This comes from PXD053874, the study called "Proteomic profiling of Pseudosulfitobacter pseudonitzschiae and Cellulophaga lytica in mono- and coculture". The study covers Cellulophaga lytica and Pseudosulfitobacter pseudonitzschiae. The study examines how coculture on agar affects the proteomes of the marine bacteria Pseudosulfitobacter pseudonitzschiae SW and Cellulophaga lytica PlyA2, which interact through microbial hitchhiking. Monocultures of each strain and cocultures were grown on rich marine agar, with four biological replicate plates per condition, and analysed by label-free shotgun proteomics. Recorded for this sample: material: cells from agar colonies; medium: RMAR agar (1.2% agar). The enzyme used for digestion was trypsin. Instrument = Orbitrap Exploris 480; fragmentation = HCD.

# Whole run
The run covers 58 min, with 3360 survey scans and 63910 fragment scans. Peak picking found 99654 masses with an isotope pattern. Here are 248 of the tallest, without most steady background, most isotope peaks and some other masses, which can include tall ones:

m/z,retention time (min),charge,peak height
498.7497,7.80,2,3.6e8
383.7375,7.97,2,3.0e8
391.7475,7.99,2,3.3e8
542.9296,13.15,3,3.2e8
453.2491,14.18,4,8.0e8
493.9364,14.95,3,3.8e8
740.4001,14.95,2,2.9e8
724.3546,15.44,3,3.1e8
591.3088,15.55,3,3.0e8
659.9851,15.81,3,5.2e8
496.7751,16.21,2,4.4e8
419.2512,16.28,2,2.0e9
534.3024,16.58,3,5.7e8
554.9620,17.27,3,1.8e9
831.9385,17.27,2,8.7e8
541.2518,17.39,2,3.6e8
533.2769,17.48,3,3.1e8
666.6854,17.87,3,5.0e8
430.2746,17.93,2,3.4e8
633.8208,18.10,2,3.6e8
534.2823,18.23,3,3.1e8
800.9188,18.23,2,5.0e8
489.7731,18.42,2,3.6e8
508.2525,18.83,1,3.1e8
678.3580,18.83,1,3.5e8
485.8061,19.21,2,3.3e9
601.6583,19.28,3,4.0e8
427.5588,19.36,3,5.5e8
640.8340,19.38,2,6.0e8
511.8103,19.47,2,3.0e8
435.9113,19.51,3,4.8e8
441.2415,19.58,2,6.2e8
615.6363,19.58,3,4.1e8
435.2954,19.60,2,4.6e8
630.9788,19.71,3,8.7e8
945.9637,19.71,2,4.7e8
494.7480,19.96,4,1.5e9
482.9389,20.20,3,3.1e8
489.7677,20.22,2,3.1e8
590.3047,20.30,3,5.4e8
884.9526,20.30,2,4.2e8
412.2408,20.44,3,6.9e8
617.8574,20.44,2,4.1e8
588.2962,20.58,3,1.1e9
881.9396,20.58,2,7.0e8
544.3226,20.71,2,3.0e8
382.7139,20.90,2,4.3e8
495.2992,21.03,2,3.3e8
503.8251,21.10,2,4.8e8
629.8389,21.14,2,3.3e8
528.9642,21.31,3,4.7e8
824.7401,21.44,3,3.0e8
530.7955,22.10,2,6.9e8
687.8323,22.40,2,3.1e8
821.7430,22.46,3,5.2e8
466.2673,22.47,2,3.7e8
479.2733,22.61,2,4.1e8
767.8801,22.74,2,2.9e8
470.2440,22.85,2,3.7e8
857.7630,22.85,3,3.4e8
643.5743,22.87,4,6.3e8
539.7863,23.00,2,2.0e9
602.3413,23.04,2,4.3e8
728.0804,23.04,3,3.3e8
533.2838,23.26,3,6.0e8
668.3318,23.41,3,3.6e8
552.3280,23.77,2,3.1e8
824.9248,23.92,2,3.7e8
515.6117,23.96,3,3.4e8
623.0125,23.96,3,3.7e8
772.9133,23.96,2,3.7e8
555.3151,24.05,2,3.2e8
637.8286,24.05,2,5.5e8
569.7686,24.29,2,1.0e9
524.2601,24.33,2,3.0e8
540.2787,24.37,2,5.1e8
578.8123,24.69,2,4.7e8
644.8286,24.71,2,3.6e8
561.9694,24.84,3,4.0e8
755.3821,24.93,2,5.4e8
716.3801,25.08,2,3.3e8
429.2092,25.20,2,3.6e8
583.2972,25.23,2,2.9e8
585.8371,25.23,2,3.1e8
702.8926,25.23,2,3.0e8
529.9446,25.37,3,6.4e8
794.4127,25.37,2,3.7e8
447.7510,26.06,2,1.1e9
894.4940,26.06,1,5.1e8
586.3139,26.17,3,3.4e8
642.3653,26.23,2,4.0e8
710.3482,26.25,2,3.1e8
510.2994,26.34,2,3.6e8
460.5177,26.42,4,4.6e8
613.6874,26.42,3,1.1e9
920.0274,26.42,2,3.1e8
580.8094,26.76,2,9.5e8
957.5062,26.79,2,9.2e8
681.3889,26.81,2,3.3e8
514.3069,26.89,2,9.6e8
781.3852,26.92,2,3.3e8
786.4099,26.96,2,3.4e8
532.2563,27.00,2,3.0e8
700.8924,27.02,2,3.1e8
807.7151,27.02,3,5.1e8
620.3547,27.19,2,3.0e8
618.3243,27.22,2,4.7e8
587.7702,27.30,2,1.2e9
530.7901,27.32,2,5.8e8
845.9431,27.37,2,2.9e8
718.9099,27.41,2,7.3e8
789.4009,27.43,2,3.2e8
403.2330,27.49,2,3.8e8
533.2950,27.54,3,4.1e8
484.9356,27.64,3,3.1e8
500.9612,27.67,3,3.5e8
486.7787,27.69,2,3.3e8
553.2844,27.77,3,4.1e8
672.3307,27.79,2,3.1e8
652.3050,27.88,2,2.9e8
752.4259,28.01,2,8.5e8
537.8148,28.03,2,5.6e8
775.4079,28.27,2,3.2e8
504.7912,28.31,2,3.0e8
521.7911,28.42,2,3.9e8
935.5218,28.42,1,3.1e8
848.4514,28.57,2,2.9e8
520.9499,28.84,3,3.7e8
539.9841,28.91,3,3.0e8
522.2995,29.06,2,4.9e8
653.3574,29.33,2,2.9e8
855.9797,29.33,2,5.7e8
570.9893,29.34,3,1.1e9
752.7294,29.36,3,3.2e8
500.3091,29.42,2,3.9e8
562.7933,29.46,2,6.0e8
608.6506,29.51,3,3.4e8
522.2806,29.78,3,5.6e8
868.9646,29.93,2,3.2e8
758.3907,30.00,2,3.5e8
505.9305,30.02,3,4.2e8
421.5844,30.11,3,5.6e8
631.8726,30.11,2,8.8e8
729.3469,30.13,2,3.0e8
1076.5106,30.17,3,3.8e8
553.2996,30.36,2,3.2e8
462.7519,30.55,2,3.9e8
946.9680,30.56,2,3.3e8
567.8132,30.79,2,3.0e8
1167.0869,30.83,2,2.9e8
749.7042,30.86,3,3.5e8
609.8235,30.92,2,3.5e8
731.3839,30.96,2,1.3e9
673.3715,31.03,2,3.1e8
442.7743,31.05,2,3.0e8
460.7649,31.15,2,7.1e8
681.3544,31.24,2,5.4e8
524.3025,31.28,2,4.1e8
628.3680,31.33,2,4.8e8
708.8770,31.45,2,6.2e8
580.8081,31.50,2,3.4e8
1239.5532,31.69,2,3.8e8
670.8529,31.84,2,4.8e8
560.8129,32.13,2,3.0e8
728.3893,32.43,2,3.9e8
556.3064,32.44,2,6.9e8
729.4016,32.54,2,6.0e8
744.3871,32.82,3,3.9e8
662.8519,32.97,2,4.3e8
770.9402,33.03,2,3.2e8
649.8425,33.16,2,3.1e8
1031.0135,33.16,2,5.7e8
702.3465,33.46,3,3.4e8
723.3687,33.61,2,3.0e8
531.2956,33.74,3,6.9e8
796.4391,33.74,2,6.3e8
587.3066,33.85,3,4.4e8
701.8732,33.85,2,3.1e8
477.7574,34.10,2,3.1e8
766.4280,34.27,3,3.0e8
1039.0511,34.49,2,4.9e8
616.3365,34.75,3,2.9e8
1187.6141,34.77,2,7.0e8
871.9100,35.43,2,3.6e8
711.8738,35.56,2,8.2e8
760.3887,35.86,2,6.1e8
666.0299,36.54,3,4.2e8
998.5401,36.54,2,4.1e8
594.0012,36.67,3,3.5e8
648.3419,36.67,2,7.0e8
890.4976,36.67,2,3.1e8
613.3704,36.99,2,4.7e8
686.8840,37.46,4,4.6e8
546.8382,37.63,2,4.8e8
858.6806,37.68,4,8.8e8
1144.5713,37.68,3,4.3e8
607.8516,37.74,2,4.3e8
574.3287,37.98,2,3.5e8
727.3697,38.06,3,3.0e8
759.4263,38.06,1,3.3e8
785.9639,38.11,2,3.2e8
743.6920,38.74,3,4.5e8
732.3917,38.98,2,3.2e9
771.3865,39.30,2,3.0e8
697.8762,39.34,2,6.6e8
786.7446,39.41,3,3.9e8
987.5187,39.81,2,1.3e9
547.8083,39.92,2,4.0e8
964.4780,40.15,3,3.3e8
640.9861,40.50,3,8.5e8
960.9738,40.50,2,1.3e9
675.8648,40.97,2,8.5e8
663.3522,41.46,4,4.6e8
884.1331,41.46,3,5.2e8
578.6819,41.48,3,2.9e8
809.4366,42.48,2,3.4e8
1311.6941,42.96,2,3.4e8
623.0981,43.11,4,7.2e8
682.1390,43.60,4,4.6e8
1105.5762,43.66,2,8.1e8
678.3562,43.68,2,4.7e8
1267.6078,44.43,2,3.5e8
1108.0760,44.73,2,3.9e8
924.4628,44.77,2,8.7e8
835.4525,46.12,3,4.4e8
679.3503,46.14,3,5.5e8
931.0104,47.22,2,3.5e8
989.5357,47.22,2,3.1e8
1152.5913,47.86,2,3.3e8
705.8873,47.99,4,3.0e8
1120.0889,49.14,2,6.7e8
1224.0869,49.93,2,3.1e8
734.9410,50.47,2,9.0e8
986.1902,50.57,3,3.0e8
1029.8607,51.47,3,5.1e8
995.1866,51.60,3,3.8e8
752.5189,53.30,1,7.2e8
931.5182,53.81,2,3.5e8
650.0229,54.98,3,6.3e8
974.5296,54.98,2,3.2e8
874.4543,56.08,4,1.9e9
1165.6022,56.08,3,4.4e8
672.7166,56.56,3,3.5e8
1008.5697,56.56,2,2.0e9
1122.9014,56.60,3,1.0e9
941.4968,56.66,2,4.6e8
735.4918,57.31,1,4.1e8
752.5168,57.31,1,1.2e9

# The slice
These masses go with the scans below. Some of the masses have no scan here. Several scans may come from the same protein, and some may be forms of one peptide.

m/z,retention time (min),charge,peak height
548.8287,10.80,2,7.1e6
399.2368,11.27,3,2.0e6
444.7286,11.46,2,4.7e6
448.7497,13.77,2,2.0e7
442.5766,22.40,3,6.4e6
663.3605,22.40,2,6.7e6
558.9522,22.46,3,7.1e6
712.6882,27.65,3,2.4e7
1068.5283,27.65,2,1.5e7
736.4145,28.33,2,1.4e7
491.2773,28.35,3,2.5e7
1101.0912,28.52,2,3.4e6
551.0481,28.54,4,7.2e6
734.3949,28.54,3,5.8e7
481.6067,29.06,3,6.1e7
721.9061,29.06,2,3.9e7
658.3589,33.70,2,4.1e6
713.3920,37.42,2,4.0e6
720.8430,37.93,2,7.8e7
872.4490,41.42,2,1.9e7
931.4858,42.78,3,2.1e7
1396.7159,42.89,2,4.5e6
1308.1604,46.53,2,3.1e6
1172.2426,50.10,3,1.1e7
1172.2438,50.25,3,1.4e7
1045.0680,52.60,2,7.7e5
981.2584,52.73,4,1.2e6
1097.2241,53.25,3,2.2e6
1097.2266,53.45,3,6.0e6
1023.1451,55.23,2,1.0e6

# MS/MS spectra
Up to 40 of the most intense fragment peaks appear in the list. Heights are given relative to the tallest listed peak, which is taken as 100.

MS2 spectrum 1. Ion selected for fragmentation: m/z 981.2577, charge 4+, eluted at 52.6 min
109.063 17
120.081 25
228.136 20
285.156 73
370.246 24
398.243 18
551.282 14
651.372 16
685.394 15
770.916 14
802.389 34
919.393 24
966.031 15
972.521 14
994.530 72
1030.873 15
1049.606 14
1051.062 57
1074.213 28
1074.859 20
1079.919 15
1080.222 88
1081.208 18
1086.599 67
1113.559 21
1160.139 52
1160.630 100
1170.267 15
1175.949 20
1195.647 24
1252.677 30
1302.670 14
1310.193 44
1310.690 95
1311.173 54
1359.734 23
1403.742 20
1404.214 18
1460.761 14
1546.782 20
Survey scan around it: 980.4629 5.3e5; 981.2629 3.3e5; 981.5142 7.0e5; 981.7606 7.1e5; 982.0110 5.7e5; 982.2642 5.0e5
Best candidate: INGLSTVFGNNSVDNAFAIGNYISKEFAAQKIEVYK (90%)
Fragment annotation:
120.081: Imm-F
228.136: b2
285.156: b3
370.246: a4
398.243: b4
651.372: y5
685.394: b7
770.916: y13 2+
966.031: y16 2+
994.530: y17 2+
1030.873: y28 3+
1049.606: y9
1051.062: y18 2+
1086.599: y19 2+
1160.139: y20 2+
1195.647: y21 2+
1252.677: y22 2+
1310.193: y23 2+
1310.690: y23 2+ iso1
1359.734: y24 2+

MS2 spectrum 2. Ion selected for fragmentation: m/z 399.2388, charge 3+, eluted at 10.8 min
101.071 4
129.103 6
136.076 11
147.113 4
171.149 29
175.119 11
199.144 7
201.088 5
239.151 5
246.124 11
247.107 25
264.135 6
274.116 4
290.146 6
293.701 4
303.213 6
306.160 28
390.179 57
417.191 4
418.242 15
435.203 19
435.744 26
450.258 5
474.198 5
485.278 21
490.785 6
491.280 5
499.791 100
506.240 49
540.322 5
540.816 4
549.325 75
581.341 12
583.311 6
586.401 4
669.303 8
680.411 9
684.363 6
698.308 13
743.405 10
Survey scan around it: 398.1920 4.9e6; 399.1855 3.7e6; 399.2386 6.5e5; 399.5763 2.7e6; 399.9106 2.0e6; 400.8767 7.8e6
Best candidate: no reliable match

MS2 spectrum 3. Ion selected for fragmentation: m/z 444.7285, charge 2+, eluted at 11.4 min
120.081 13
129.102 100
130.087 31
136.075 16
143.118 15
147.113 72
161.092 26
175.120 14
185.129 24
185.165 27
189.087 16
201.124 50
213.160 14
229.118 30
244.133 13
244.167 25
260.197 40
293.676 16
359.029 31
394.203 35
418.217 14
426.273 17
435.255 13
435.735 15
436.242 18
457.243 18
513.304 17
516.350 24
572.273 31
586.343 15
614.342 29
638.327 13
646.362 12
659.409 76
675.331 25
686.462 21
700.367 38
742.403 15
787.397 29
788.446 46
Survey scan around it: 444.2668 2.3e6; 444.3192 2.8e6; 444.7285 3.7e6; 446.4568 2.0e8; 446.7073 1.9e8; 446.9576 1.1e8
Best candidate: TSKDYFK (99%)
Fragment annotation:
120.081: Imm-F
129.102: y1-H2O
130.087: y1-NH3
136.075: Imm-Y
147.113: y1
161.092: a2
189.087: b2
394.203: y6 2+
457.243: y3
572.273: y4
700.367: y5
787.397: y6

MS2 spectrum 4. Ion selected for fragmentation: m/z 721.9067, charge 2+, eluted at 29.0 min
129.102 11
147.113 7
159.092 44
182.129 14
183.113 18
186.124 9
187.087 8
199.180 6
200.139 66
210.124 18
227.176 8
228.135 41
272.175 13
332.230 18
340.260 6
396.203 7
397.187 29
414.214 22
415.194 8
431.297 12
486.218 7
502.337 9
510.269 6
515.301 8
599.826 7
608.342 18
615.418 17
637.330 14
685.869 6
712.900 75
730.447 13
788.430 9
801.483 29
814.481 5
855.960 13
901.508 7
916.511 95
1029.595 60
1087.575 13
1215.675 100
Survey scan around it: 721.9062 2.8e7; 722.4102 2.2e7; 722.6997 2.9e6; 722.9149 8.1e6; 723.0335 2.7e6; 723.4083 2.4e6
Best candidate: QVWIDADLAVGKK (99%)
Fragment annotation:
129.102: y1-H2O
147.113: y1
159.092: Imm-W
186.124: internal GK
200.139: a2
210.124: b2-H2O
228.135: b2
332.230: y3
396.203: b3-H2O
397.187: b3-NH3
414.214: b3
431.297: y4
502.337: y5
510.269: b4-NH3
515.301: y10 2+
599.826: y11-NH3 2+
608.342: y11 2+
615.418: y6
712.900: parent-H2O 2+
730.447: y7
801.483: y8
916.511: y9
1029.595: y10
1215.675: y11

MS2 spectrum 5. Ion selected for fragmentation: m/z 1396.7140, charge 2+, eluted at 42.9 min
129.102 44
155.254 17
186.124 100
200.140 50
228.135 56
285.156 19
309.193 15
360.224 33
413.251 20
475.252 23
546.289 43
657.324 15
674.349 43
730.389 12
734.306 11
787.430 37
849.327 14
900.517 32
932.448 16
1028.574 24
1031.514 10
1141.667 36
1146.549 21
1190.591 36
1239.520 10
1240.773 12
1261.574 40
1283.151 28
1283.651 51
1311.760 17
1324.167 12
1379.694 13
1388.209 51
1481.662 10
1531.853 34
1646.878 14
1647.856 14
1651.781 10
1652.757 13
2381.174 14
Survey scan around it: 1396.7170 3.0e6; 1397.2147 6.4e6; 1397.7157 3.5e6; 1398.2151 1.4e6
Best candidate: NIGKPGYSDVDDGYAVLQLLQADNVK (99%)
Fragment annotation:
129.102: y1-H2O
186.124: internal GK
200.140: a2
228.135: b2
285.156: b3
360.224: y3
413.251: b4
475.252: y4
546.289: y5
657.324: y6-NH3
674.349: y6
730.389: b7
787.430: y7
900.517: y8
932.448: b9
1028.574: y9
1031.514: b10
1141.667: y10
1146.549: b11
1190.591: y22 2+
1261.574: b12
1283.151: y24 2+
1283.651: y24 2+ iso1
1311.760: y12
1388.209: parent-NH3 2+
1481.662: b14
1531.853: y14
1646.878: y15

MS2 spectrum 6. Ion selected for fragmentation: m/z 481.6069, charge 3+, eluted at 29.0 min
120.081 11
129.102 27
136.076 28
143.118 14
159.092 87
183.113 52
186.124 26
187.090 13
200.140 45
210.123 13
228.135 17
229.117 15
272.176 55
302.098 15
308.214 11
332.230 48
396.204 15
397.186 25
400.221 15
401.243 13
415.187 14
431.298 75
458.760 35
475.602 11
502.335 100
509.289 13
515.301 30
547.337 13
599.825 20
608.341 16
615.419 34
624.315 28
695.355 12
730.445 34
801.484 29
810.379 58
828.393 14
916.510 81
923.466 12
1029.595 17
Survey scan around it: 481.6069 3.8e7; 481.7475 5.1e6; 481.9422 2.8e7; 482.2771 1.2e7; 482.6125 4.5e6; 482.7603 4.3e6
Same neutral mass as scan 4, at another charge and at about the same time. The peaks in common include scan 4's y5, y6, y7, y8, y9, y10, y10 2+ and y11 2+.
Best candidate: QVWIDADLAVGKK (99%)
Fragment annotation:
129.102: y1-H2O
159.092: Imm-W
186.124: internal GK
200.140: a2
210.123: b2-H2O
228.135: b2
229.117: internal ID
302.098: internal DAD
308.214: y6 2+
332.230: y3
396.204: b3-H2O
397.186: b3-NH3
401.243: y8 2+
431.298: y4
458.760: y9 2+
475.602: parent-H2O 3+
502.335: y5
509.289: b4-H2O
515.301: y10 2+
599.825: y11-NH3 2+
608.341: y11 2+
615.419: y6
624.315: b5-H2O
695.355: b6-H2O
730.445: y7
801.484: y8
810.379: b7-H2O
828.393: b7
916.510: y9
923.466: b8-H2O
1029.595: y10

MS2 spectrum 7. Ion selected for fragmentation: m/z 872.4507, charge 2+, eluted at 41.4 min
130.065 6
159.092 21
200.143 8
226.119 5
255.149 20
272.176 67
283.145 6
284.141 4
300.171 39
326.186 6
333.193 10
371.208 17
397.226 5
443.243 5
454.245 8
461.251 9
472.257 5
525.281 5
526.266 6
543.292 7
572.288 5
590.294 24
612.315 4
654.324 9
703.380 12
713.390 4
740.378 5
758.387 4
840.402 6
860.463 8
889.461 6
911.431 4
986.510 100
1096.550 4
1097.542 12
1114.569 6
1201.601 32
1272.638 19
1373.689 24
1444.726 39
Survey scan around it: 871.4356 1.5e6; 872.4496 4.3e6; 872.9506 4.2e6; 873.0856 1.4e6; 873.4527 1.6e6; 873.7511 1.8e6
Best candidate: WLATASQPWIEQWK (99%)
Fragment annotation:
159.092: Imm-W
226.119: internal QP
272.176: a2
284.141: internal PW
300.171: b2
333.193: y2
371.208: b3
397.226: internal PWI
443.243: y3-H2O
454.245: b4-H2O
461.251: y3
472.257: b4
525.281: b5-H2O
526.266: internal PWIE
543.292: b5
572.288: y4-H2O
590.294: y4
612.315: b6-H2O
654.324: internal PWIEQ
703.380: y5
740.378: b7-H2O
758.387: b7
840.402: internal PWIEQW
889.461: y6
986.510: y7
1096.550: y8-H2O
1097.542: y8-NH3
1114.569: y8
1201.601: y9
1272.638: y10
1373.689: y11
1444.726: y12

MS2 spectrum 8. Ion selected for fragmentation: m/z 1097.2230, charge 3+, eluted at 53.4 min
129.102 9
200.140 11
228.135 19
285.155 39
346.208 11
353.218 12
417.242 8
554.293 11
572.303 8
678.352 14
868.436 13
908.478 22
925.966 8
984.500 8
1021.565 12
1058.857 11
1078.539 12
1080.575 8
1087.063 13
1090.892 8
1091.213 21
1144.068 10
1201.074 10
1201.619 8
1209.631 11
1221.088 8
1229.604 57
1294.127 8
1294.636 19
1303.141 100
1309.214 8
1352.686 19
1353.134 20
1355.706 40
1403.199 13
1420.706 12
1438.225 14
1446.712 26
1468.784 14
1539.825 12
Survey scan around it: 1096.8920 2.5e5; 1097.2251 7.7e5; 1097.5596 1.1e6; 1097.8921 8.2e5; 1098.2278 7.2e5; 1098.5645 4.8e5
Relative to scan 1, the neutral mass is about 632.35 Da lighter. The peaks in common include that scan's b2 and b3. Shifted by that mass, divided by the ion's charge: scan 1's y9 to 417.242 (y4 here), y17 2+ to 678.352 (y12 2+ here).
Best candidate: INGLSTVFGNNSVDNAFAIGNYISKEFAAQK (99%)
Fragment annotation:
129.102: y1-H2O
200.140: a2
228.135: b2
285.155: b3
346.208: y3
417.242: y4
678.352: y12 2+
908.478: y8
1021.565: y9
1078.539: y20-NH3 2+
1087.063: y20 2+
1091.213: parent-H2O 3+
1144.068: y21 2+
1201.074: y22 2+
1221.088: y23-NH3 2+
1229.604: y23 2+
1294.127: y24-H2O 2+
1294.636: y24-NH3 2+
1303.141: y24 2+
1352.686: y25 2+
1355.706: y12
1403.199: y26 2+
1438.225: y27-NH3 2+
1446.712: y27 2+
1468.784: y13
1539.825: y14

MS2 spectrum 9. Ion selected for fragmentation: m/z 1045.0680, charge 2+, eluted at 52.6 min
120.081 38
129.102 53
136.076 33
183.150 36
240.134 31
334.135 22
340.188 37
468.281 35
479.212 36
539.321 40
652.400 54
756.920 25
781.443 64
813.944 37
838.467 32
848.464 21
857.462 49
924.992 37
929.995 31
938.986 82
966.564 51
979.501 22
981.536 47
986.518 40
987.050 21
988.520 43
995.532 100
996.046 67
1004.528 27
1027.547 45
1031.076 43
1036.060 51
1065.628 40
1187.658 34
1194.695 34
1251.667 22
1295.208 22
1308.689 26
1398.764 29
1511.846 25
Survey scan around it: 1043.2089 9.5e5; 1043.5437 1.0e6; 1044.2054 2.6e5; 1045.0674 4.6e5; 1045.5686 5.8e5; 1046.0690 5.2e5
Best candidate: unidentified

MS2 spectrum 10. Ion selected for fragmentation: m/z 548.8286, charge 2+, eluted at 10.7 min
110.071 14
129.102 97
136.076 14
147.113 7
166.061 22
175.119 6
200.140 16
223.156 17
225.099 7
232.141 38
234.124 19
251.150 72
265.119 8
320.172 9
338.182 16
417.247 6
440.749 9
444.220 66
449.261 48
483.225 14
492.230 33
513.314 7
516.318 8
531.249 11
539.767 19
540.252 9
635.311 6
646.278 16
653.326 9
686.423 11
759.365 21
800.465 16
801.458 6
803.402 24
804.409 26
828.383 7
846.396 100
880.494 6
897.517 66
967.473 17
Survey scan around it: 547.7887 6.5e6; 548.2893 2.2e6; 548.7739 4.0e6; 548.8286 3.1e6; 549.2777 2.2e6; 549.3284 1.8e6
Best candidate: AKPNGIVNGVK (99%)
Fragment annotation:
129.102: y1-H2O
147.113: y1
200.140: b2
417.247: y4
440.749: y9-NH3 2+
449.261: y9 2+
513.314: y10 2+
516.318: y5
686.423: y7
800.465: y8
880.494: y9-NH3
897.517: y9
Further peaks fit a co-eluting peptide: LHSISDPDGR (2+), giving y1 175.119, y2 232.141, b2 251.150, b3 338.182, y4 444.220, y6 646.278, b6 653.326, y7 759.365, y8 846.396

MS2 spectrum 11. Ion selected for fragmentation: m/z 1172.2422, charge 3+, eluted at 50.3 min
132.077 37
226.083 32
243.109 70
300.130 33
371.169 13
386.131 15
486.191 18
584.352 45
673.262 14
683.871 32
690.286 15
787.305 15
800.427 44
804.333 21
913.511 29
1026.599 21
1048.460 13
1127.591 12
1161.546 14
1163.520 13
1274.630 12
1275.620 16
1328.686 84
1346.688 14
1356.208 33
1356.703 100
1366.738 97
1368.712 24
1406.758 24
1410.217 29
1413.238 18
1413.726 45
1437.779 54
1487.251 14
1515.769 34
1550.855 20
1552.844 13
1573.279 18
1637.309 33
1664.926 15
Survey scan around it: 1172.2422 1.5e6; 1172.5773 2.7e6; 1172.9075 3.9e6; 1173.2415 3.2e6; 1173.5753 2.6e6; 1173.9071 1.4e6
Best candidate: NQGADGFNPFDVMASHYIIAPQDIISEPLQAR (90%)
Fragment annotation:
226.083: b2-NH3
243.109: b2
300.130: b3
371.169: b4
486.191: b5
584.352: y5
673.262: b7-NH3
683.871: y12 2+
690.286: b7
787.305: b8-NH3
800.427: y7
804.333: b8
913.511: y8
1026.599: y9
1048.460: b10
1356.208: y24 2+
1356.703: y24 2+ iso1
1366.738: y12
1413.238: y25 2+
1437.779: y13
1550.855: y14

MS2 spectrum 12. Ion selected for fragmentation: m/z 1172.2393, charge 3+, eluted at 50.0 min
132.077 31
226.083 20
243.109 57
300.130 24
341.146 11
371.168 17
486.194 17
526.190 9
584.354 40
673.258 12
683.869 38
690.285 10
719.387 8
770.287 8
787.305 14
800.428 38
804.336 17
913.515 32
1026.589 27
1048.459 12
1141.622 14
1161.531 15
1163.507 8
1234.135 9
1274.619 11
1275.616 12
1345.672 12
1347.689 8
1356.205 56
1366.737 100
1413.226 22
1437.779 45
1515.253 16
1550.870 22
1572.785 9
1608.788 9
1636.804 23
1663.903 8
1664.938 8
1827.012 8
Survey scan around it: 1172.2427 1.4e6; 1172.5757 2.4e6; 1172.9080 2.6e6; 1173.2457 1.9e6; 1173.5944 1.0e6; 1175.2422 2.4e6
Same precursor as scan 11 and at about the same time. Recurring here: scan 11's y8, y9, y12, y12 2+, y13, y14, y24 2+ and y25 2+.
Best candidate: NQGADGFNPFDVMASHYIIAPQDIISEPLQAR (99%)
Fragment annotation:
226.083: b2-NH3
243.109: b2
300.130: b3
341.146: internal PQD
371.168: b4
486.194: b5
526.190: b6-NH3
584.354: y5
673.258: b7-NH3
683.869: y12 2+
690.285: b7
719.387: y13 2+
787.305: b8-NH3
800.428: y7
804.336: b8
913.515: y8
1026.589: y9
1048.459: b10
1141.622: y10
1234.135: y22 2+
1347.689: y24-NH3 2+
1356.205: y24 2+
1366.737: y12
1413.226: y25 2+
1437.779: y13
1515.253: y27 2+
1550.870: y14
1572.785: y28 2+
1636.804: y30 2+
1827.012: y16

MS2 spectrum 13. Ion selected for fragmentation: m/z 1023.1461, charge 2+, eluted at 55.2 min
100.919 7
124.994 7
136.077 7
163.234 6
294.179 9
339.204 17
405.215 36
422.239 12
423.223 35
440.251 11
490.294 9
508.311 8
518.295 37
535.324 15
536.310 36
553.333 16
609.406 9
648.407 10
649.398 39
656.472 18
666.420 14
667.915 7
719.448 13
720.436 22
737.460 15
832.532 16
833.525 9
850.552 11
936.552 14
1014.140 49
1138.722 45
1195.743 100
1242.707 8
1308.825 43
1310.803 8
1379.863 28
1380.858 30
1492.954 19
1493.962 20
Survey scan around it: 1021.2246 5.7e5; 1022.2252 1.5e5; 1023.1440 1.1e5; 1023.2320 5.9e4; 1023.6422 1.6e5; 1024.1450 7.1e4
Best candidate: QPLTILAIGPATNVGLLLLK (90%)
Fragment annotation:
339.204: b3
422.239: b4-H2O
423.223: b4-NH3
440.251: b4
535.324: b5-H2O
536.310: b5-NH3
553.333: b5
648.407: b6-H2O
649.398: b6-NH3
656.472: y6
666.420: b6
719.448: b7-H2O
720.436: b7-NH3
737.460: b7
832.532: b8-H2O
1014.140: parent-H2O 2+
1138.722: y11
1195.743: y12
1308.825: y13
1379.863: y14
1380.858: y14 iso1
1492.954: y15
1493.962: y15 iso1

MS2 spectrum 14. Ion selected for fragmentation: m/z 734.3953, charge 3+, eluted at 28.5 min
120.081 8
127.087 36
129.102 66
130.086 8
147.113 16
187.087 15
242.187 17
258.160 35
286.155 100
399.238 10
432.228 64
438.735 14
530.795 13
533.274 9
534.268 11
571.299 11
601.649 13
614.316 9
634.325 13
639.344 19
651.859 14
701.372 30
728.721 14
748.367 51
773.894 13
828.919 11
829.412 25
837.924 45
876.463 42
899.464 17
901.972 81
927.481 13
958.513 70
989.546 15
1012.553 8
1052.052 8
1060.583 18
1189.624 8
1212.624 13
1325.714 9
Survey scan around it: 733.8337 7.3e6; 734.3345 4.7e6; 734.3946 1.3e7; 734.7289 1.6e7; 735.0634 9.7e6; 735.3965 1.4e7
Best candidate: VWIKQEDLEALKNTTPGMK (99%)
Fragment annotation:
129.102: y1-H2O
130.086: y1-NH3
147.113: y1
242.187: internal IK
258.160: a2
286.155: b2
399.238: b3
432.228: y4
438.735: y8 2+
530.795: y10 2+
533.274: y5
571.299: b9 2+
601.649: y16 3+
634.325: y6
639.344: y17 3+
651.859: y12 2+
701.372: y18 3+
728.721: parent-NH3 3+
748.367: y7
773.894: y14 2+
828.919: y15-H2O 2+
829.412: y15-NH3 2+
837.924: y15 2+
876.463: y8
899.464: b7
901.972: y16 2+
958.513: y17 2+
989.546: y9
1012.553: b8
1060.583: y10
1189.624: y11
1212.624: b10
1325.714: b11

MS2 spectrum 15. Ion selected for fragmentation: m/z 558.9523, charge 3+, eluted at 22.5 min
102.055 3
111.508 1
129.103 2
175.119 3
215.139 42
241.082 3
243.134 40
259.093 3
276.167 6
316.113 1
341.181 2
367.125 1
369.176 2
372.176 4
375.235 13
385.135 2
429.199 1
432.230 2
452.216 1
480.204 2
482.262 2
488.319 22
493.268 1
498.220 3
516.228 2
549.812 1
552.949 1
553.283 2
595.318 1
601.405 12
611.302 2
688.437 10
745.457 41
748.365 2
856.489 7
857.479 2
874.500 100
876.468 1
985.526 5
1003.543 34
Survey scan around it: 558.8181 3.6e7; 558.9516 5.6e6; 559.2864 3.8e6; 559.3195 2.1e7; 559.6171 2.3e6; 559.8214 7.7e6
Compared with scan 14, this peptide measures about 526.33 Da lighter. Recurring here: scan 14's y4, y7 and y8.
Best candidate: QEDLEALKNTTPGMK (80%)
Fragment annotation:
102.055: Imm-E
129.103: y1-H2O
241.082: b2-NH3
432.230: y4
552.949: parent-H2O 3+
553.283: parent-NH3 3+
595.318: y11 2+
748.365: y7
876.468: y8
Further peaks fit a co-eluting peptide: IEEGSIIVTR (2+), giving y1 175.119, b2 243.134, y2 276.167, b3 372.176, y3 375.235, b4 429.199, y4 488.319, b5 516.228, y5 601.405, y6 688.437, y7 745.457, y8 874.500, y9 1003.543

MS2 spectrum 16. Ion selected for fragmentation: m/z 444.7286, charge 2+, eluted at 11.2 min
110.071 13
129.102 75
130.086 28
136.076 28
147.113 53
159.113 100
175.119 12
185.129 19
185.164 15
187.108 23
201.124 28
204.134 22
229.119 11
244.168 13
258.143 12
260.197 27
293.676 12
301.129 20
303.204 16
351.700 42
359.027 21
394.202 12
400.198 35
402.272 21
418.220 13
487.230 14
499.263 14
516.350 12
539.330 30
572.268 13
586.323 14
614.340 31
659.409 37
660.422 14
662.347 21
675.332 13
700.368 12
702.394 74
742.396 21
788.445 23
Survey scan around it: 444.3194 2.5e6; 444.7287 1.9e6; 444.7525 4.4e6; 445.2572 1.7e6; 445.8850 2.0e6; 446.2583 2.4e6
The same precursor as scan 3 and at about the same time. Recurring here: scan 3's y1, y4, y5 and y6 2+.
Best candidate: TSKDYFK (90%)
Fragment annotation:
129.102: y1-H2O
130.086: y1-NH3
136.076: Imm-Y
147.113: y1
394.202: y6 2+
572.268: y4
700.368: y5

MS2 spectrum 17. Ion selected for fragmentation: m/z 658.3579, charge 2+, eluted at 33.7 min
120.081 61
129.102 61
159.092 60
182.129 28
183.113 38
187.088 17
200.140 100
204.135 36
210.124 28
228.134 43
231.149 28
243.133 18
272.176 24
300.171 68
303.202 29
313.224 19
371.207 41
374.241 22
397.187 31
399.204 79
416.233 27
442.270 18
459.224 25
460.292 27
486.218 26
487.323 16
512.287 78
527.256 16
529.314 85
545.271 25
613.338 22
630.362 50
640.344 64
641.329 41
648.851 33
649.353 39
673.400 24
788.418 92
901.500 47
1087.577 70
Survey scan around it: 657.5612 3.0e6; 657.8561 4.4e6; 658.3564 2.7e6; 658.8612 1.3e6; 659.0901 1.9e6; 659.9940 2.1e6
Best candidate: QVWIDADLAVGK isolated at M+1 (99%)
Fragment annotation:
129.102: y1-H2O
159.092: Imm-W
200.140: a2
204.135: y2
210.124: b2-H2O
228.134: b2
272.176: internal WI-CO
300.171: internal WI
303.202: y3
374.241: y4
397.187: b3-NH3
487.323: y5
648.851: parent-H2O 2+
649.353: parent-NH3 2+
788.418: y8
901.500: y9
1087.577: y10

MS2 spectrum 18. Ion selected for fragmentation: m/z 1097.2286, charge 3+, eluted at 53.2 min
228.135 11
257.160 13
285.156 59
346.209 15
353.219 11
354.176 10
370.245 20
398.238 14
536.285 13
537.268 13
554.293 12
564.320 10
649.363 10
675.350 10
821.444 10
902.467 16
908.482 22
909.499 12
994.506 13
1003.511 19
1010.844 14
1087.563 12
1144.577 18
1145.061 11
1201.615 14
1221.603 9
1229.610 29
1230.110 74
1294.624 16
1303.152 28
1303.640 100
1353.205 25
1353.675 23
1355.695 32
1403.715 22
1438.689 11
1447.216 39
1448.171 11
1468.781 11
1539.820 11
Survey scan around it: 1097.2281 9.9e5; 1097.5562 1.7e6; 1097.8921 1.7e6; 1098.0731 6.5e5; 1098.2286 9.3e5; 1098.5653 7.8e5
Same precursor as scan 8 and at about the same time. The peaks in common include scan 8's b3, y3, y8, y12, y13, y14, y23 2+ and y24 2+.
Best candidate: INGLSTVFGNNSVDNAFAIGNYISKEFAAQK (90%)
Fragment annotation:
228.135: b2
257.160: a3
285.156: b3
346.209: y3
370.245: a4
398.238: b4
564.320: y5
675.350: y6-H2O
821.444: y7
908.482: y8
1003.511: b10
1229.610: y23 2+
1230.110: y23 2+ iso1
1294.624: y24-NH3 2+
1303.152: y24 2+
1303.640: b13
1355.695: y12
1468.781: y13
1539.820: y14

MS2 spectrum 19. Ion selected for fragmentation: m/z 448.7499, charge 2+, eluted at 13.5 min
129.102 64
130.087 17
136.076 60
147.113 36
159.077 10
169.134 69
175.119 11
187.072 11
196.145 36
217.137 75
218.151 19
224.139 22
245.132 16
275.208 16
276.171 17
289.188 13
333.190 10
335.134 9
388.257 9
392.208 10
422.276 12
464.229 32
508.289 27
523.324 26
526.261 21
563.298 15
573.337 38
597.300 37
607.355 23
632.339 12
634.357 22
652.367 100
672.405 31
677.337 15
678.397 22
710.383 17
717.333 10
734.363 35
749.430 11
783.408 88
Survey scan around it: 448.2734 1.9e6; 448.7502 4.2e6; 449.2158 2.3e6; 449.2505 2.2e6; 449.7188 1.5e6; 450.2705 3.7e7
Best candidate: LMETFKK (99%)
Fragment annotation:
129.102: y1-H2O
130.087: y1-NH3
147.113: y1
217.137: a2
245.132: b2
275.208: y2
392.208: y6 2+
422.276: y3
523.324: y4
634.357: y5-H2O
652.367: y5
783.408: y6
Further peaks fit a co-eluting peptide: YGNVMASR (2+), giving y1 175.119, y3 333.190, b3 335.134, y4 464.229, y5 563.298, y6 677.337, y7 734.363

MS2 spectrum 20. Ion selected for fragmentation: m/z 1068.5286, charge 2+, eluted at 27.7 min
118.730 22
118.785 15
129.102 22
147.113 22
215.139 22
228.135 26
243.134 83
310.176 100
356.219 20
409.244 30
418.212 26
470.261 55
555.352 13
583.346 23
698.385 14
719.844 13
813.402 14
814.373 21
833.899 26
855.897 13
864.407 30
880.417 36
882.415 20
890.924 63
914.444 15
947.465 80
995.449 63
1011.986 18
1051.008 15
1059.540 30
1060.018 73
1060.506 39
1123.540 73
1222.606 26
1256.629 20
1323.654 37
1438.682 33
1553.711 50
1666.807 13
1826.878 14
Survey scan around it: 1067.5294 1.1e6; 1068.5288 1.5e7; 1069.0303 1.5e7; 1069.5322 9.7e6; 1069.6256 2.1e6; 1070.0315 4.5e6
Best candidate: LEINLDDTVKDNNNEVYK (99%)
Fragment annotation:
129.102: y1-H2O
147.113: y1
215.139: a2
228.135: internal IN
243.134: b2
310.176: y2
356.219: b3
409.244: y3
470.261: b4
555.352: a5
583.346: b5
719.844: y12 2+
813.402: b7
833.899: y14 2+
855.897: b15-NH3 2+
864.407: b15 2+
880.417: y7
882.415: y15-NH3 2+
890.924: y15 2+
914.444: b8
947.465: y16 2+
995.449: y8
1011.986: y17 2+
1060.018: parent-NH3 2+
1123.540: y9
1222.606: y10
1256.629: b11
1323.654: y11
1438.682: y12
1553.711: y13
1666.807: y14
1826.878: b16

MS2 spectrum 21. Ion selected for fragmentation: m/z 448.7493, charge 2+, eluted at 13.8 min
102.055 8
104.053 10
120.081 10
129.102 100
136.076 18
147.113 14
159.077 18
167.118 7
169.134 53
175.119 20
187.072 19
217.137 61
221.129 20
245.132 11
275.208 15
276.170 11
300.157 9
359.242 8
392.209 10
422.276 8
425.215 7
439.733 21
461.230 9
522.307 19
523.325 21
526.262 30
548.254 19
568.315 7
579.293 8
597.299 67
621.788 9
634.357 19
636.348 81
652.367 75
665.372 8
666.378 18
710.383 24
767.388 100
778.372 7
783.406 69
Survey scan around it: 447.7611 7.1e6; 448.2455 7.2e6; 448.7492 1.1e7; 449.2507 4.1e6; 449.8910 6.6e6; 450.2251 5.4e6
Same precursor as scan 19 and at about the same time. Recurring here: that scan's b2, y1, y2, y3, y4, y5, y6 and y6 2+.
Best candidate: LMETFKK (99%)
Fragment annotation:
102.055: Imm-E
104.053: Imm-M
120.081: Imm-F
129.102: y1-H2O
147.113: y1
217.137: a2
245.132: b2
275.208: y2
392.209: y6 2+
422.276: y3
523.325: y4
634.357: y5-H2O
652.367: y5
783.406: y6

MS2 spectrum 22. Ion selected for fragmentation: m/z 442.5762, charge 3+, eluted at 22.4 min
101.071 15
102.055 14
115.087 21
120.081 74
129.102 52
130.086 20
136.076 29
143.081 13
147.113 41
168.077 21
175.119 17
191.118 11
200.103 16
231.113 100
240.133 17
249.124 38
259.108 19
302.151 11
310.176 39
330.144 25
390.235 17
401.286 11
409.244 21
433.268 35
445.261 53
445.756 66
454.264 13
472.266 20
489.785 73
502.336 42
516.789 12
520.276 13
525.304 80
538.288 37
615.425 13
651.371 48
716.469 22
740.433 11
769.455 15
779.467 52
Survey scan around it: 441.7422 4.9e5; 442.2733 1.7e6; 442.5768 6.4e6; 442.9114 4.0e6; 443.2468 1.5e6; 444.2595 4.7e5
Best candidate: EFAAQKIEVYK (99%)
Fragment annotation:
101.071: Imm-Q
102.055: a1
115.087: internal AA-CO
120.081: Imm-F
129.102: y1-H2O
130.086: y1-NH3
136.076: Imm-Y
143.081: internal AA
147.113: y1
200.103: internal AQ
249.124: a2
259.108: b2-H2O
310.176: y2
330.144: b3-H2O
390.235: y6 2+
409.244: y3
445.261: y7-H2O 2+
445.756: y7-NH3 2+
454.264: y7 2+
489.785: y8 2+
516.789: y9-NH3 2+
520.276: y4-H2O
525.304: y9 2+
538.288: y4
651.371: y5
779.467: y6

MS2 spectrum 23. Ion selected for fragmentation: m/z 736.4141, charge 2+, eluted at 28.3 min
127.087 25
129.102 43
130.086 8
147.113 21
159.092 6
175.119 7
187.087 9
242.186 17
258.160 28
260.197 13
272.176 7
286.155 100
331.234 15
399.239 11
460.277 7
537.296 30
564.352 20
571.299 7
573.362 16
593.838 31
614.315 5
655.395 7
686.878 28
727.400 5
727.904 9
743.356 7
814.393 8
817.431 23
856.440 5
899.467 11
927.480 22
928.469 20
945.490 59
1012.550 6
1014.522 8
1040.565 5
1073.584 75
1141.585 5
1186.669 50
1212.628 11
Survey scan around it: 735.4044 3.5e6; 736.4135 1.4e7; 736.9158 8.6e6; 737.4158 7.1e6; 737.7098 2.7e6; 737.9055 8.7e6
Compared with scan 14, this peptide measures about 729.35 Da lighter. Shared peaks include that scan's b2, b3, b7, b8, b9 2+, b10 and y1. Moved by the same mass, divided by the ion's charge: that scan's y9 to 260.197 (y2 here), y10 to 331.234 (y3 here), y11 to 460.277 (y4 here), y16 2+ to 537.296 (y9 2+ here), y17 2+ to 593.838 (y10 2+ here).
Best candidate: VWIKQEDLEALK (99%)
Fragment annotation:
129.102: y1-H2O
130.086: y1-NH3
147.113: y1
159.092: Imm-W
242.186: y2-H2O
258.160: a2
260.197: y2
286.155: b2
331.234: y3
399.239: b3
460.277: y4
537.296: y9 2+
571.299: b9 2+
573.362: y5
593.838: y10 2+
655.395: b5
686.878: y11 2+
727.904: parent-NH3 2+
817.431: y7
899.467: b7
927.480: y8-H2O
928.469: y8-NH3
945.490: y8
1012.550: b8
1073.584: y9
1141.585: b9
1186.669: y10
1212.628: b10

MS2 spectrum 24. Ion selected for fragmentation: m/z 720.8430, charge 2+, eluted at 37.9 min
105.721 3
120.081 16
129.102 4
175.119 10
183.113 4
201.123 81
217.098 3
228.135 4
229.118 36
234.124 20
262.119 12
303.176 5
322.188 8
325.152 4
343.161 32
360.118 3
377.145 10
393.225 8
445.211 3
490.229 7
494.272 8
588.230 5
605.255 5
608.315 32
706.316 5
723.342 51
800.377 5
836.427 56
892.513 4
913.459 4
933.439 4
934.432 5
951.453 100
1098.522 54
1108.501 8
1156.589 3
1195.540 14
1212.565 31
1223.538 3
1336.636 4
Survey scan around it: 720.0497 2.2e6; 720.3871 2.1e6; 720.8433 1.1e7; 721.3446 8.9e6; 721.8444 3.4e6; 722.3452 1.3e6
Best candidate: DLNFDLDNTAFR (99%)
Fragment annotation:
120.081: Imm-F
175.119: y1
201.123: a2
228.135: internal LN
229.118: b2
234.124: internal NF-CO
262.119: internal NF
322.188: y2
325.152: b3-H2O
343.161: b3
377.145: internal NFD
393.225: y3
490.229: b4
494.272: y4
588.230: b5-NH3
605.255: b5
608.315: y5
706.316: y6-NH3
723.342: y6
836.427: y7
933.439: y8-H2O
934.432: y8-NH3
951.453: y8
1098.522: y9
1195.540: y10-NH3
1212.565: y10

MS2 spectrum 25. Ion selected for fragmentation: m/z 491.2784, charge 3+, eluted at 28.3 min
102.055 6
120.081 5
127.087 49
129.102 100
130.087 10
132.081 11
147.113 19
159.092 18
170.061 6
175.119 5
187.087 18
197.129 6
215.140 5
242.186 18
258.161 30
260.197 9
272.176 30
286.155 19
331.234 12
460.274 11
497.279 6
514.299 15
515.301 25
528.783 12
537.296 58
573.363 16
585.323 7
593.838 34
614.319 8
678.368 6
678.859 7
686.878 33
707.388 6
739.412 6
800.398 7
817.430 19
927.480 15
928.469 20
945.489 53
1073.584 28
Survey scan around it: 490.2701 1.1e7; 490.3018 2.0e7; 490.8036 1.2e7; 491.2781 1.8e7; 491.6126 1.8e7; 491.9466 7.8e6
The same neutral mass as scan 23, at another charge and at about the same time. Recurring here: that scan's y4, y5, y7, y8, y9, y9 2+, y10 2+ and y11 2+.
Best candidate: VWIKQEDLEALK (99%)
Fragment annotation:
102.055: Imm-E
129.102: y1-H2O
130.087: y1-NH3
147.113: y1
159.092: Imm-W
242.186: y2-H2O
258.161: a2
260.197: y2
286.155: b2
331.234: y3
460.274: y4
528.783: y9-NH3 2+
537.296: y9 2+
573.363: y5
585.323: y10-NH3 2+
593.838: y10 2+
678.368: y11-NH3 2+
686.878: y11 2+
800.398: y7-NH3
817.430: y7
927.480: y8-H2O
928.469: y8-NH3
945.489: y8
1073.584: y9

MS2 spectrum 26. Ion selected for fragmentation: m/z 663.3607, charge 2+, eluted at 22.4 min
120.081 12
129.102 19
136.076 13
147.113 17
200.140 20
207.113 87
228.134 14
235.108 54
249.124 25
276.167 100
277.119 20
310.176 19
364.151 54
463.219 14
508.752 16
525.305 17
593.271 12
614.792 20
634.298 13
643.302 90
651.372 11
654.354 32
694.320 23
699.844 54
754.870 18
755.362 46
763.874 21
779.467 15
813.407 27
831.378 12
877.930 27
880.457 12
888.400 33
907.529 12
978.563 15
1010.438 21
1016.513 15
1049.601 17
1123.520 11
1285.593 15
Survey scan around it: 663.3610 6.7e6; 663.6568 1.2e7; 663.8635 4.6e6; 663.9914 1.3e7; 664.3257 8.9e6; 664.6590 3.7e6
Same neutral mass as scan 22, at another charge and at about the same time. Recurring here: that scan's y1, y2, y5, y6 and y9 2+.
Best candidate: EFAAQKIEVYK (99%)
Fragment annotation:
120.081: Imm-F
129.102: y1-H2O
136.076: Imm-Y
147.113: y1
249.124: a2
277.119: b2
310.176: y2
525.305: y9 2+
651.372: y5
654.354: parent-H2O 2+
779.467: y6
907.529: y7
978.563: y8
1049.601: y9
Further peaks fit a co-eluting peptide: SFEVQIGPDKGHTAMDTR (3+), giving b2 235.108, y2 276.167, b3 364.151, b4 463.219, y5 593.271, y6 694.320, y7 831.378, y8 888.400, y12 1285.593

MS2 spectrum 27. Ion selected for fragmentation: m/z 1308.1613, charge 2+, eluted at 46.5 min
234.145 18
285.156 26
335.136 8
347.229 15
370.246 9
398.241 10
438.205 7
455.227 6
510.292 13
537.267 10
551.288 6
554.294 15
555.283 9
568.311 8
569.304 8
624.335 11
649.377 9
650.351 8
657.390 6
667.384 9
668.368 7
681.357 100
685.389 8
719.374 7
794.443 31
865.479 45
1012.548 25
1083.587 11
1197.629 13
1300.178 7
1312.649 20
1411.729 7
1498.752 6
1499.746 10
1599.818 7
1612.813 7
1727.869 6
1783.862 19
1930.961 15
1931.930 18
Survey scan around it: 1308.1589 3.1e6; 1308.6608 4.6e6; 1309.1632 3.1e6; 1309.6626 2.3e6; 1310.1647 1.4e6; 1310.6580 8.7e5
Compared with scan 8, this peptide measures about 674.34 Da lighter. The peaks in common include scan 8's b3. Shifted by that mass: scan 8's y8 to 234.145 (y2 here), y9 to 347.229 (y3 here), y12 to 681.357 (y6 here), y13 to 794.443 (y7 here), y14 to 865.479 (y8 here).
Best candidate: INGLSTVFGNNSVDNAFAIGNYISK (99%)
Fragment annotation:
234.145: y2
285.156: b3
335.136: internal GNY
347.229: y3
370.246: a4
398.241: b4
510.292: y4
568.311: b6-H2O
624.335: y5
657.390: a7
667.384: b7-H2O
668.368: b7-NH3
681.357: y6
685.389: b7
794.443: y7
865.479: y8
1012.548: y9
1083.587: y10
1197.629: y11
1312.649: y12
1411.729: y13
1498.752: y14
1499.746: y14 iso1
1612.813: y15
1783.862: y17

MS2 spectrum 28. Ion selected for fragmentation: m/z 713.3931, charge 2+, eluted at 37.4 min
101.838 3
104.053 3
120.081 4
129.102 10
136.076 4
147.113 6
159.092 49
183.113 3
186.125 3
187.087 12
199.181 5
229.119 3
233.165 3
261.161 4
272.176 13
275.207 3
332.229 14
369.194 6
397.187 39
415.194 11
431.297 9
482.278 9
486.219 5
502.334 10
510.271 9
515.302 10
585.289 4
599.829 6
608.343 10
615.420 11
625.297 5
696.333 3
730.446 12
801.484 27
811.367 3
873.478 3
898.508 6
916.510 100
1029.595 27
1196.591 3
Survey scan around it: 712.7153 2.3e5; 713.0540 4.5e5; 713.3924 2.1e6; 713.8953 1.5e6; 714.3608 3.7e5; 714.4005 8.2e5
Relative to scan 4, this peptide measures about 17.03 Da lighter. Recurring here: that scan's y5, y6, y7, y8, y9, y10, y10 2+ and y11 2+. Shifted by that mass: that scan's b3 to 397.187.
Best candidate: [Gln->pyro-Glu]-QVWIDADLAVGKK (99%)
Fragment annotation:
129.102: y1-H2O
147.113: y1
159.092: Imm-W
183.113: a2
186.125: internal GK
229.119: internal ID
275.207: y2
332.229: y3
369.194: a3
397.187: b3
415.194: internal WID
431.297: y4
482.278: a4
502.334: y5
510.271: b4
515.302: y10 2+
599.829: y11-NH3 2+
608.343: y11 2+
615.420: y6
625.297: b5
696.333: b6
730.446: y7
801.484: y8
811.367: b7
898.508: y9-H2O
916.510: y9
1029.595: y10

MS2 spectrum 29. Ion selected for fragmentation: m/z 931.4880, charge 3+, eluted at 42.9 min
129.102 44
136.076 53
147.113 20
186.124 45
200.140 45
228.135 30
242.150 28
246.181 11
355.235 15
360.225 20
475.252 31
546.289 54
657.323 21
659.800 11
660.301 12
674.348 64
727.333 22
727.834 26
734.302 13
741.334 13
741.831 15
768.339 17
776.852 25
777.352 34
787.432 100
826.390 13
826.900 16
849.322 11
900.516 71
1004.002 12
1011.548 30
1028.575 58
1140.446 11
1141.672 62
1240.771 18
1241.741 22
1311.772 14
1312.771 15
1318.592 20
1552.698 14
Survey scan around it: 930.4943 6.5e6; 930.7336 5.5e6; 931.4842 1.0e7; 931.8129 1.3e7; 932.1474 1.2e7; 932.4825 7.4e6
Same neutral mass as scan 5, in a different charge state and at about the same time. Shared peaks include scan 5's y3, y4, y5, y6, y7, y8, y9 and y12.
Best candidate: NIGKPGYSDVDDGYAVLQLLQADNVK (90%)
Fragment annotation:
129.102: y1-H2O
136.076: Imm-Y
147.113: y1
186.124: internal GK
200.140: a2
228.135: b2
242.150: internal LQ
246.181: y2
355.235: internal LQL
360.225: y3
475.252: y4
546.289: y5
657.323: y6-NH3
659.800: b13 2+
660.301: b13 2+ iso1
674.348: y6
741.334: b14 2+
741.831: b14 2+ iso1
768.339: b15-NH3 2+
776.852: b15 2+
777.352: b15 2+ iso1
787.432: y7
826.390: b16 2+
900.516: y8
1011.548: y9-NH3
1028.575: y9
1311.772: y12
1312.771: y12 iso1
1318.592: b13
1552.698: b15

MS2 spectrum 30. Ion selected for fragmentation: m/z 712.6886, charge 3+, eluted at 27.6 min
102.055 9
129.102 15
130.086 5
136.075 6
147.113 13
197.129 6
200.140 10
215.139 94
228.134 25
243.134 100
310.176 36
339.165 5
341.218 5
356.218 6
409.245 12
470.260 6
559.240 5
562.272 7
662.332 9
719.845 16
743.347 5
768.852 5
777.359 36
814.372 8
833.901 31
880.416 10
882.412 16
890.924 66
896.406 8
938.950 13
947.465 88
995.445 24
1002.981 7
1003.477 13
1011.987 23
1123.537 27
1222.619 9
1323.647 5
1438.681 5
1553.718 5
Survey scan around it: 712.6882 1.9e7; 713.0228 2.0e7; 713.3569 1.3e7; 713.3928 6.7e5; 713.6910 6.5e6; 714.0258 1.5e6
Same neutral mass as scan 20, at another charge and at about the same time. Shared peaks include scan 20's y11, y12, y12 2+, y13, y14 2+, y15 2+, y16 2+ and y17 2+.
Best candidate: LEINLDDTVKDNNNEVYK (99%)
Fragment annotation:
102.055: Imm-E
129.102: y1-H2O
130.086: y1-NH3
136.075: Imm-Y
147.113: y1
200.140: internal IN-CO
215.139: a2
228.134: internal IN
243.134: b2
310.176: y2
341.218: internal INL
356.218: b3
409.245: y3
470.260: b4
562.272: y9 2+
662.332: y11 2+
719.845: y12 2+
768.852: y13-NH3 2+
777.359: y13 2+
833.901: y14 2+
880.416: y7
882.412: y15-NH3 2+
890.924: y15 2+
938.950: y16-NH3 2+
947.465: y16 2+
995.445: y8
1002.981: y17-H2O 2+
1003.477: y17-NH3 2+
1011.987: y17 2+
1123.537: y9
1222.619: y10
1323.647: y11
1438.681: y12
1553.718: y13

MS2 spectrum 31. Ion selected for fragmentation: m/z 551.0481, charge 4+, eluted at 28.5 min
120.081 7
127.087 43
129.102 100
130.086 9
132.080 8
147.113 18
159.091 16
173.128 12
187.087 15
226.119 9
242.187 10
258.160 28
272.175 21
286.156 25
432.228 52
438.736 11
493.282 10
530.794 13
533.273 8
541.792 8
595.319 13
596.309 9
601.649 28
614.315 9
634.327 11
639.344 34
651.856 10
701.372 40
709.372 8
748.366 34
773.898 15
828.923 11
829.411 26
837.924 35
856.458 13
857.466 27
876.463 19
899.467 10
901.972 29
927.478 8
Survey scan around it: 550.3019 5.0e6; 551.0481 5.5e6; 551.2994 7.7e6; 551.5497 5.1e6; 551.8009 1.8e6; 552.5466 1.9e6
Same neutral mass as scan 14, in a different charge state and at about the same time. The peaks in common include that scan's y10 2+, y12 2+, y14 2+, y15 2+, y16 2+, y16 3+, y17 3+ and y18 3+.
Best candidate: VWIKQEDLEALKNTTPGMK (99%)
Fragment annotation:
129.102: y1-H2O
130.086: y1-NH3
147.113: y1
159.091: Imm-W
242.187: internal IK
258.160: a2
286.156: b2
432.228: y4
438.736: y8 2+
530.794: y10 2+
533.273: y5
595.319: y11 2+
601.649: y16 3+
634.327: y6
639.344: y17 3+
651.856: y12 2+
701.372: y18 3+
709.372: y13 2+
748.366: y7
773.898: y14 2+
828.923: y15-H2O 2+
829.411: y15-NH3 2+
837.924: y15 2+
876.463: y8
899.467: b7
901.972: y16 2+

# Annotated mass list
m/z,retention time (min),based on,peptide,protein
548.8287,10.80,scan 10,AKPNGIVNGVK,Inosine/uridine-preferring nucleoside hydrolase (F0RHT6)
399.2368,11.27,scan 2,no label,-
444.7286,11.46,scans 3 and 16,TSKDYFK,Inosine/uridine-preferring nucleoside hydrolase (F0RHT6)
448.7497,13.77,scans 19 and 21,LMETFKK,Inosine/uridine-preferring nucleoside hydrolase (F0RHT6)
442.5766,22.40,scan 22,EFAAQKIEVYK,Inosine/uridine-preferring nucleoside hydrolase (F0RHT6)
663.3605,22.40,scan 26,EFAAQKIEVYK,Inosine/uridine-preferring nucleoside hydrolase (F0RHT6)
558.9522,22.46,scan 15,QEDLEALKNTTPGMK (uncertain),"Inosine/uridine-preferring nucleoside hydrolase (F0RHT6), if the peptide is right"
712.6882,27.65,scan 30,LEINLDDTVKDNNNEVYK,Inosine/uridine-preferring nucleoside hydrolase (F0RHT6)
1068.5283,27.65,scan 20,LEINLDDTVKDNNNEVYK,Inosine/uridine-preferring nucleoside hydrolase (F0RHT6)
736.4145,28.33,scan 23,VWIKQEDLEALK,Inosine/uridine-preferring nucleoside hydrolase (F0RHT6)
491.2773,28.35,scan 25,VWIKQEDLEALK,Inosine/uridine-preferring nucleoside hydrolase (F0RHT6)
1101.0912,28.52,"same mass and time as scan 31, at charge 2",VWIKQEDLEALKNTTPGMK,Inosine/uridine-preferring nucleoside hydrolase (F0RHT6)
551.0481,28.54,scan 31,VWIKQEDLEALKNTTPGMK,Inosine/uridine-preferring nucleoside hydrolase (F0RHT6)
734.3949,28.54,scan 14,VWIKQEDLEALKNTTPGMK,Inosine/uridine-preferring nucleoside hydrolase (F0RHT6)
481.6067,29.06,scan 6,QVWIDADLAVGKK,Inosine/uridine-preferring nucleoside hydrolase (F0RHT6)
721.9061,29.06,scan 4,QVWIDADLAVGKK,Inosine/uridine-preferring nucleoside hydrolase (F0RHT6)
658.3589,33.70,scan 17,QVWIDADLAVGK isolated at M+1,Inosine/uridine-preferring nucleoside hydrolase (F0RHT6)
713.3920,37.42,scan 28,[Gln->pyro-Glu]-QVWIDADLAVGKK,Inosine/uridine-preferring nucleoside hydrolase (F0RHT6)
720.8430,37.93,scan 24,DLNFDLDNTAFR,Inosine/uridine-preferring nucleoside hydrolase (F0RHT6)
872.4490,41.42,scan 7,WLATASQPWIEQWK,Inosine/uridine-preferring nucleoside hydrolase (F0RHT6)
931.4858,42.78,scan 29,NIGKPGYSDVDDGYAVLQLLQADNVK,Inosine/uridine-preferring nucleoside hydrolase (F0RHT6)
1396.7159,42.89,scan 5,NIGKPGYSDVDDGYAVLQLLQADNVK,Inosine/uridine-preferring nucleoside hydrolase (F0RHT6)
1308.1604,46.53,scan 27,INGLSTVFGNNSVDNAFAIGNYISK,Inosine/uridine-preferring nucleoside hydrolase (F0RHT6)
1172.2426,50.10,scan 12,NQGADGFNPFDVMASHYIIAPQDIISEPLQAR,Inosine/uridine-preferring nucleoside hydrolase (F0RHT6)
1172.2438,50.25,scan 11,NQGADGFNPFDVMASHYIIAPQDIISEPLQAR,Inosine/uridine-preferring nucleoside hydrolase (F0RHT6)
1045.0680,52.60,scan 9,no label,-
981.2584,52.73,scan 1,INGLSTVFGNNSVDNAFAIGNYISKEFAAQKIEVYK,Inosine/uridine-preferring nucleoside hydrolase (F0RHT6)
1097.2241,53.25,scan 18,INGLSTVFGNNSVDNAFAIGNYISKEFAAQK,Inosine/uridine-preferring nucleoside hydrolase (F0RHT6)
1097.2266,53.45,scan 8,INGLSTVFGNNSVDNAFAIGNYISKEFAAQK,Inosine/uridine-preferring nucleoside hydrolase (F0RHT6)
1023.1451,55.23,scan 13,QPLTILAIGPATNVGLLLLK,Inosine/uridine-preferring nucleoside hydrolase (F0RHT6)

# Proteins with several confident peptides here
- Scans 1, 3, 4, 5, 6, 7, 8, 10, 11, 12, 13, 14, 16, 17, 18, 19, 20, 21, 22, 23, 24, 25, 26, 27, 28, 29, 30 and 31: 17 peptides of Inosine/uridine-preferring nucleoside hydrolase (Celly_1373, F0RHT6). These scans cover residues 45-130, 157-176, 195-201, 211-222, 242-324 and 351-357 of its 357 residues. Scan 15 may belong here too.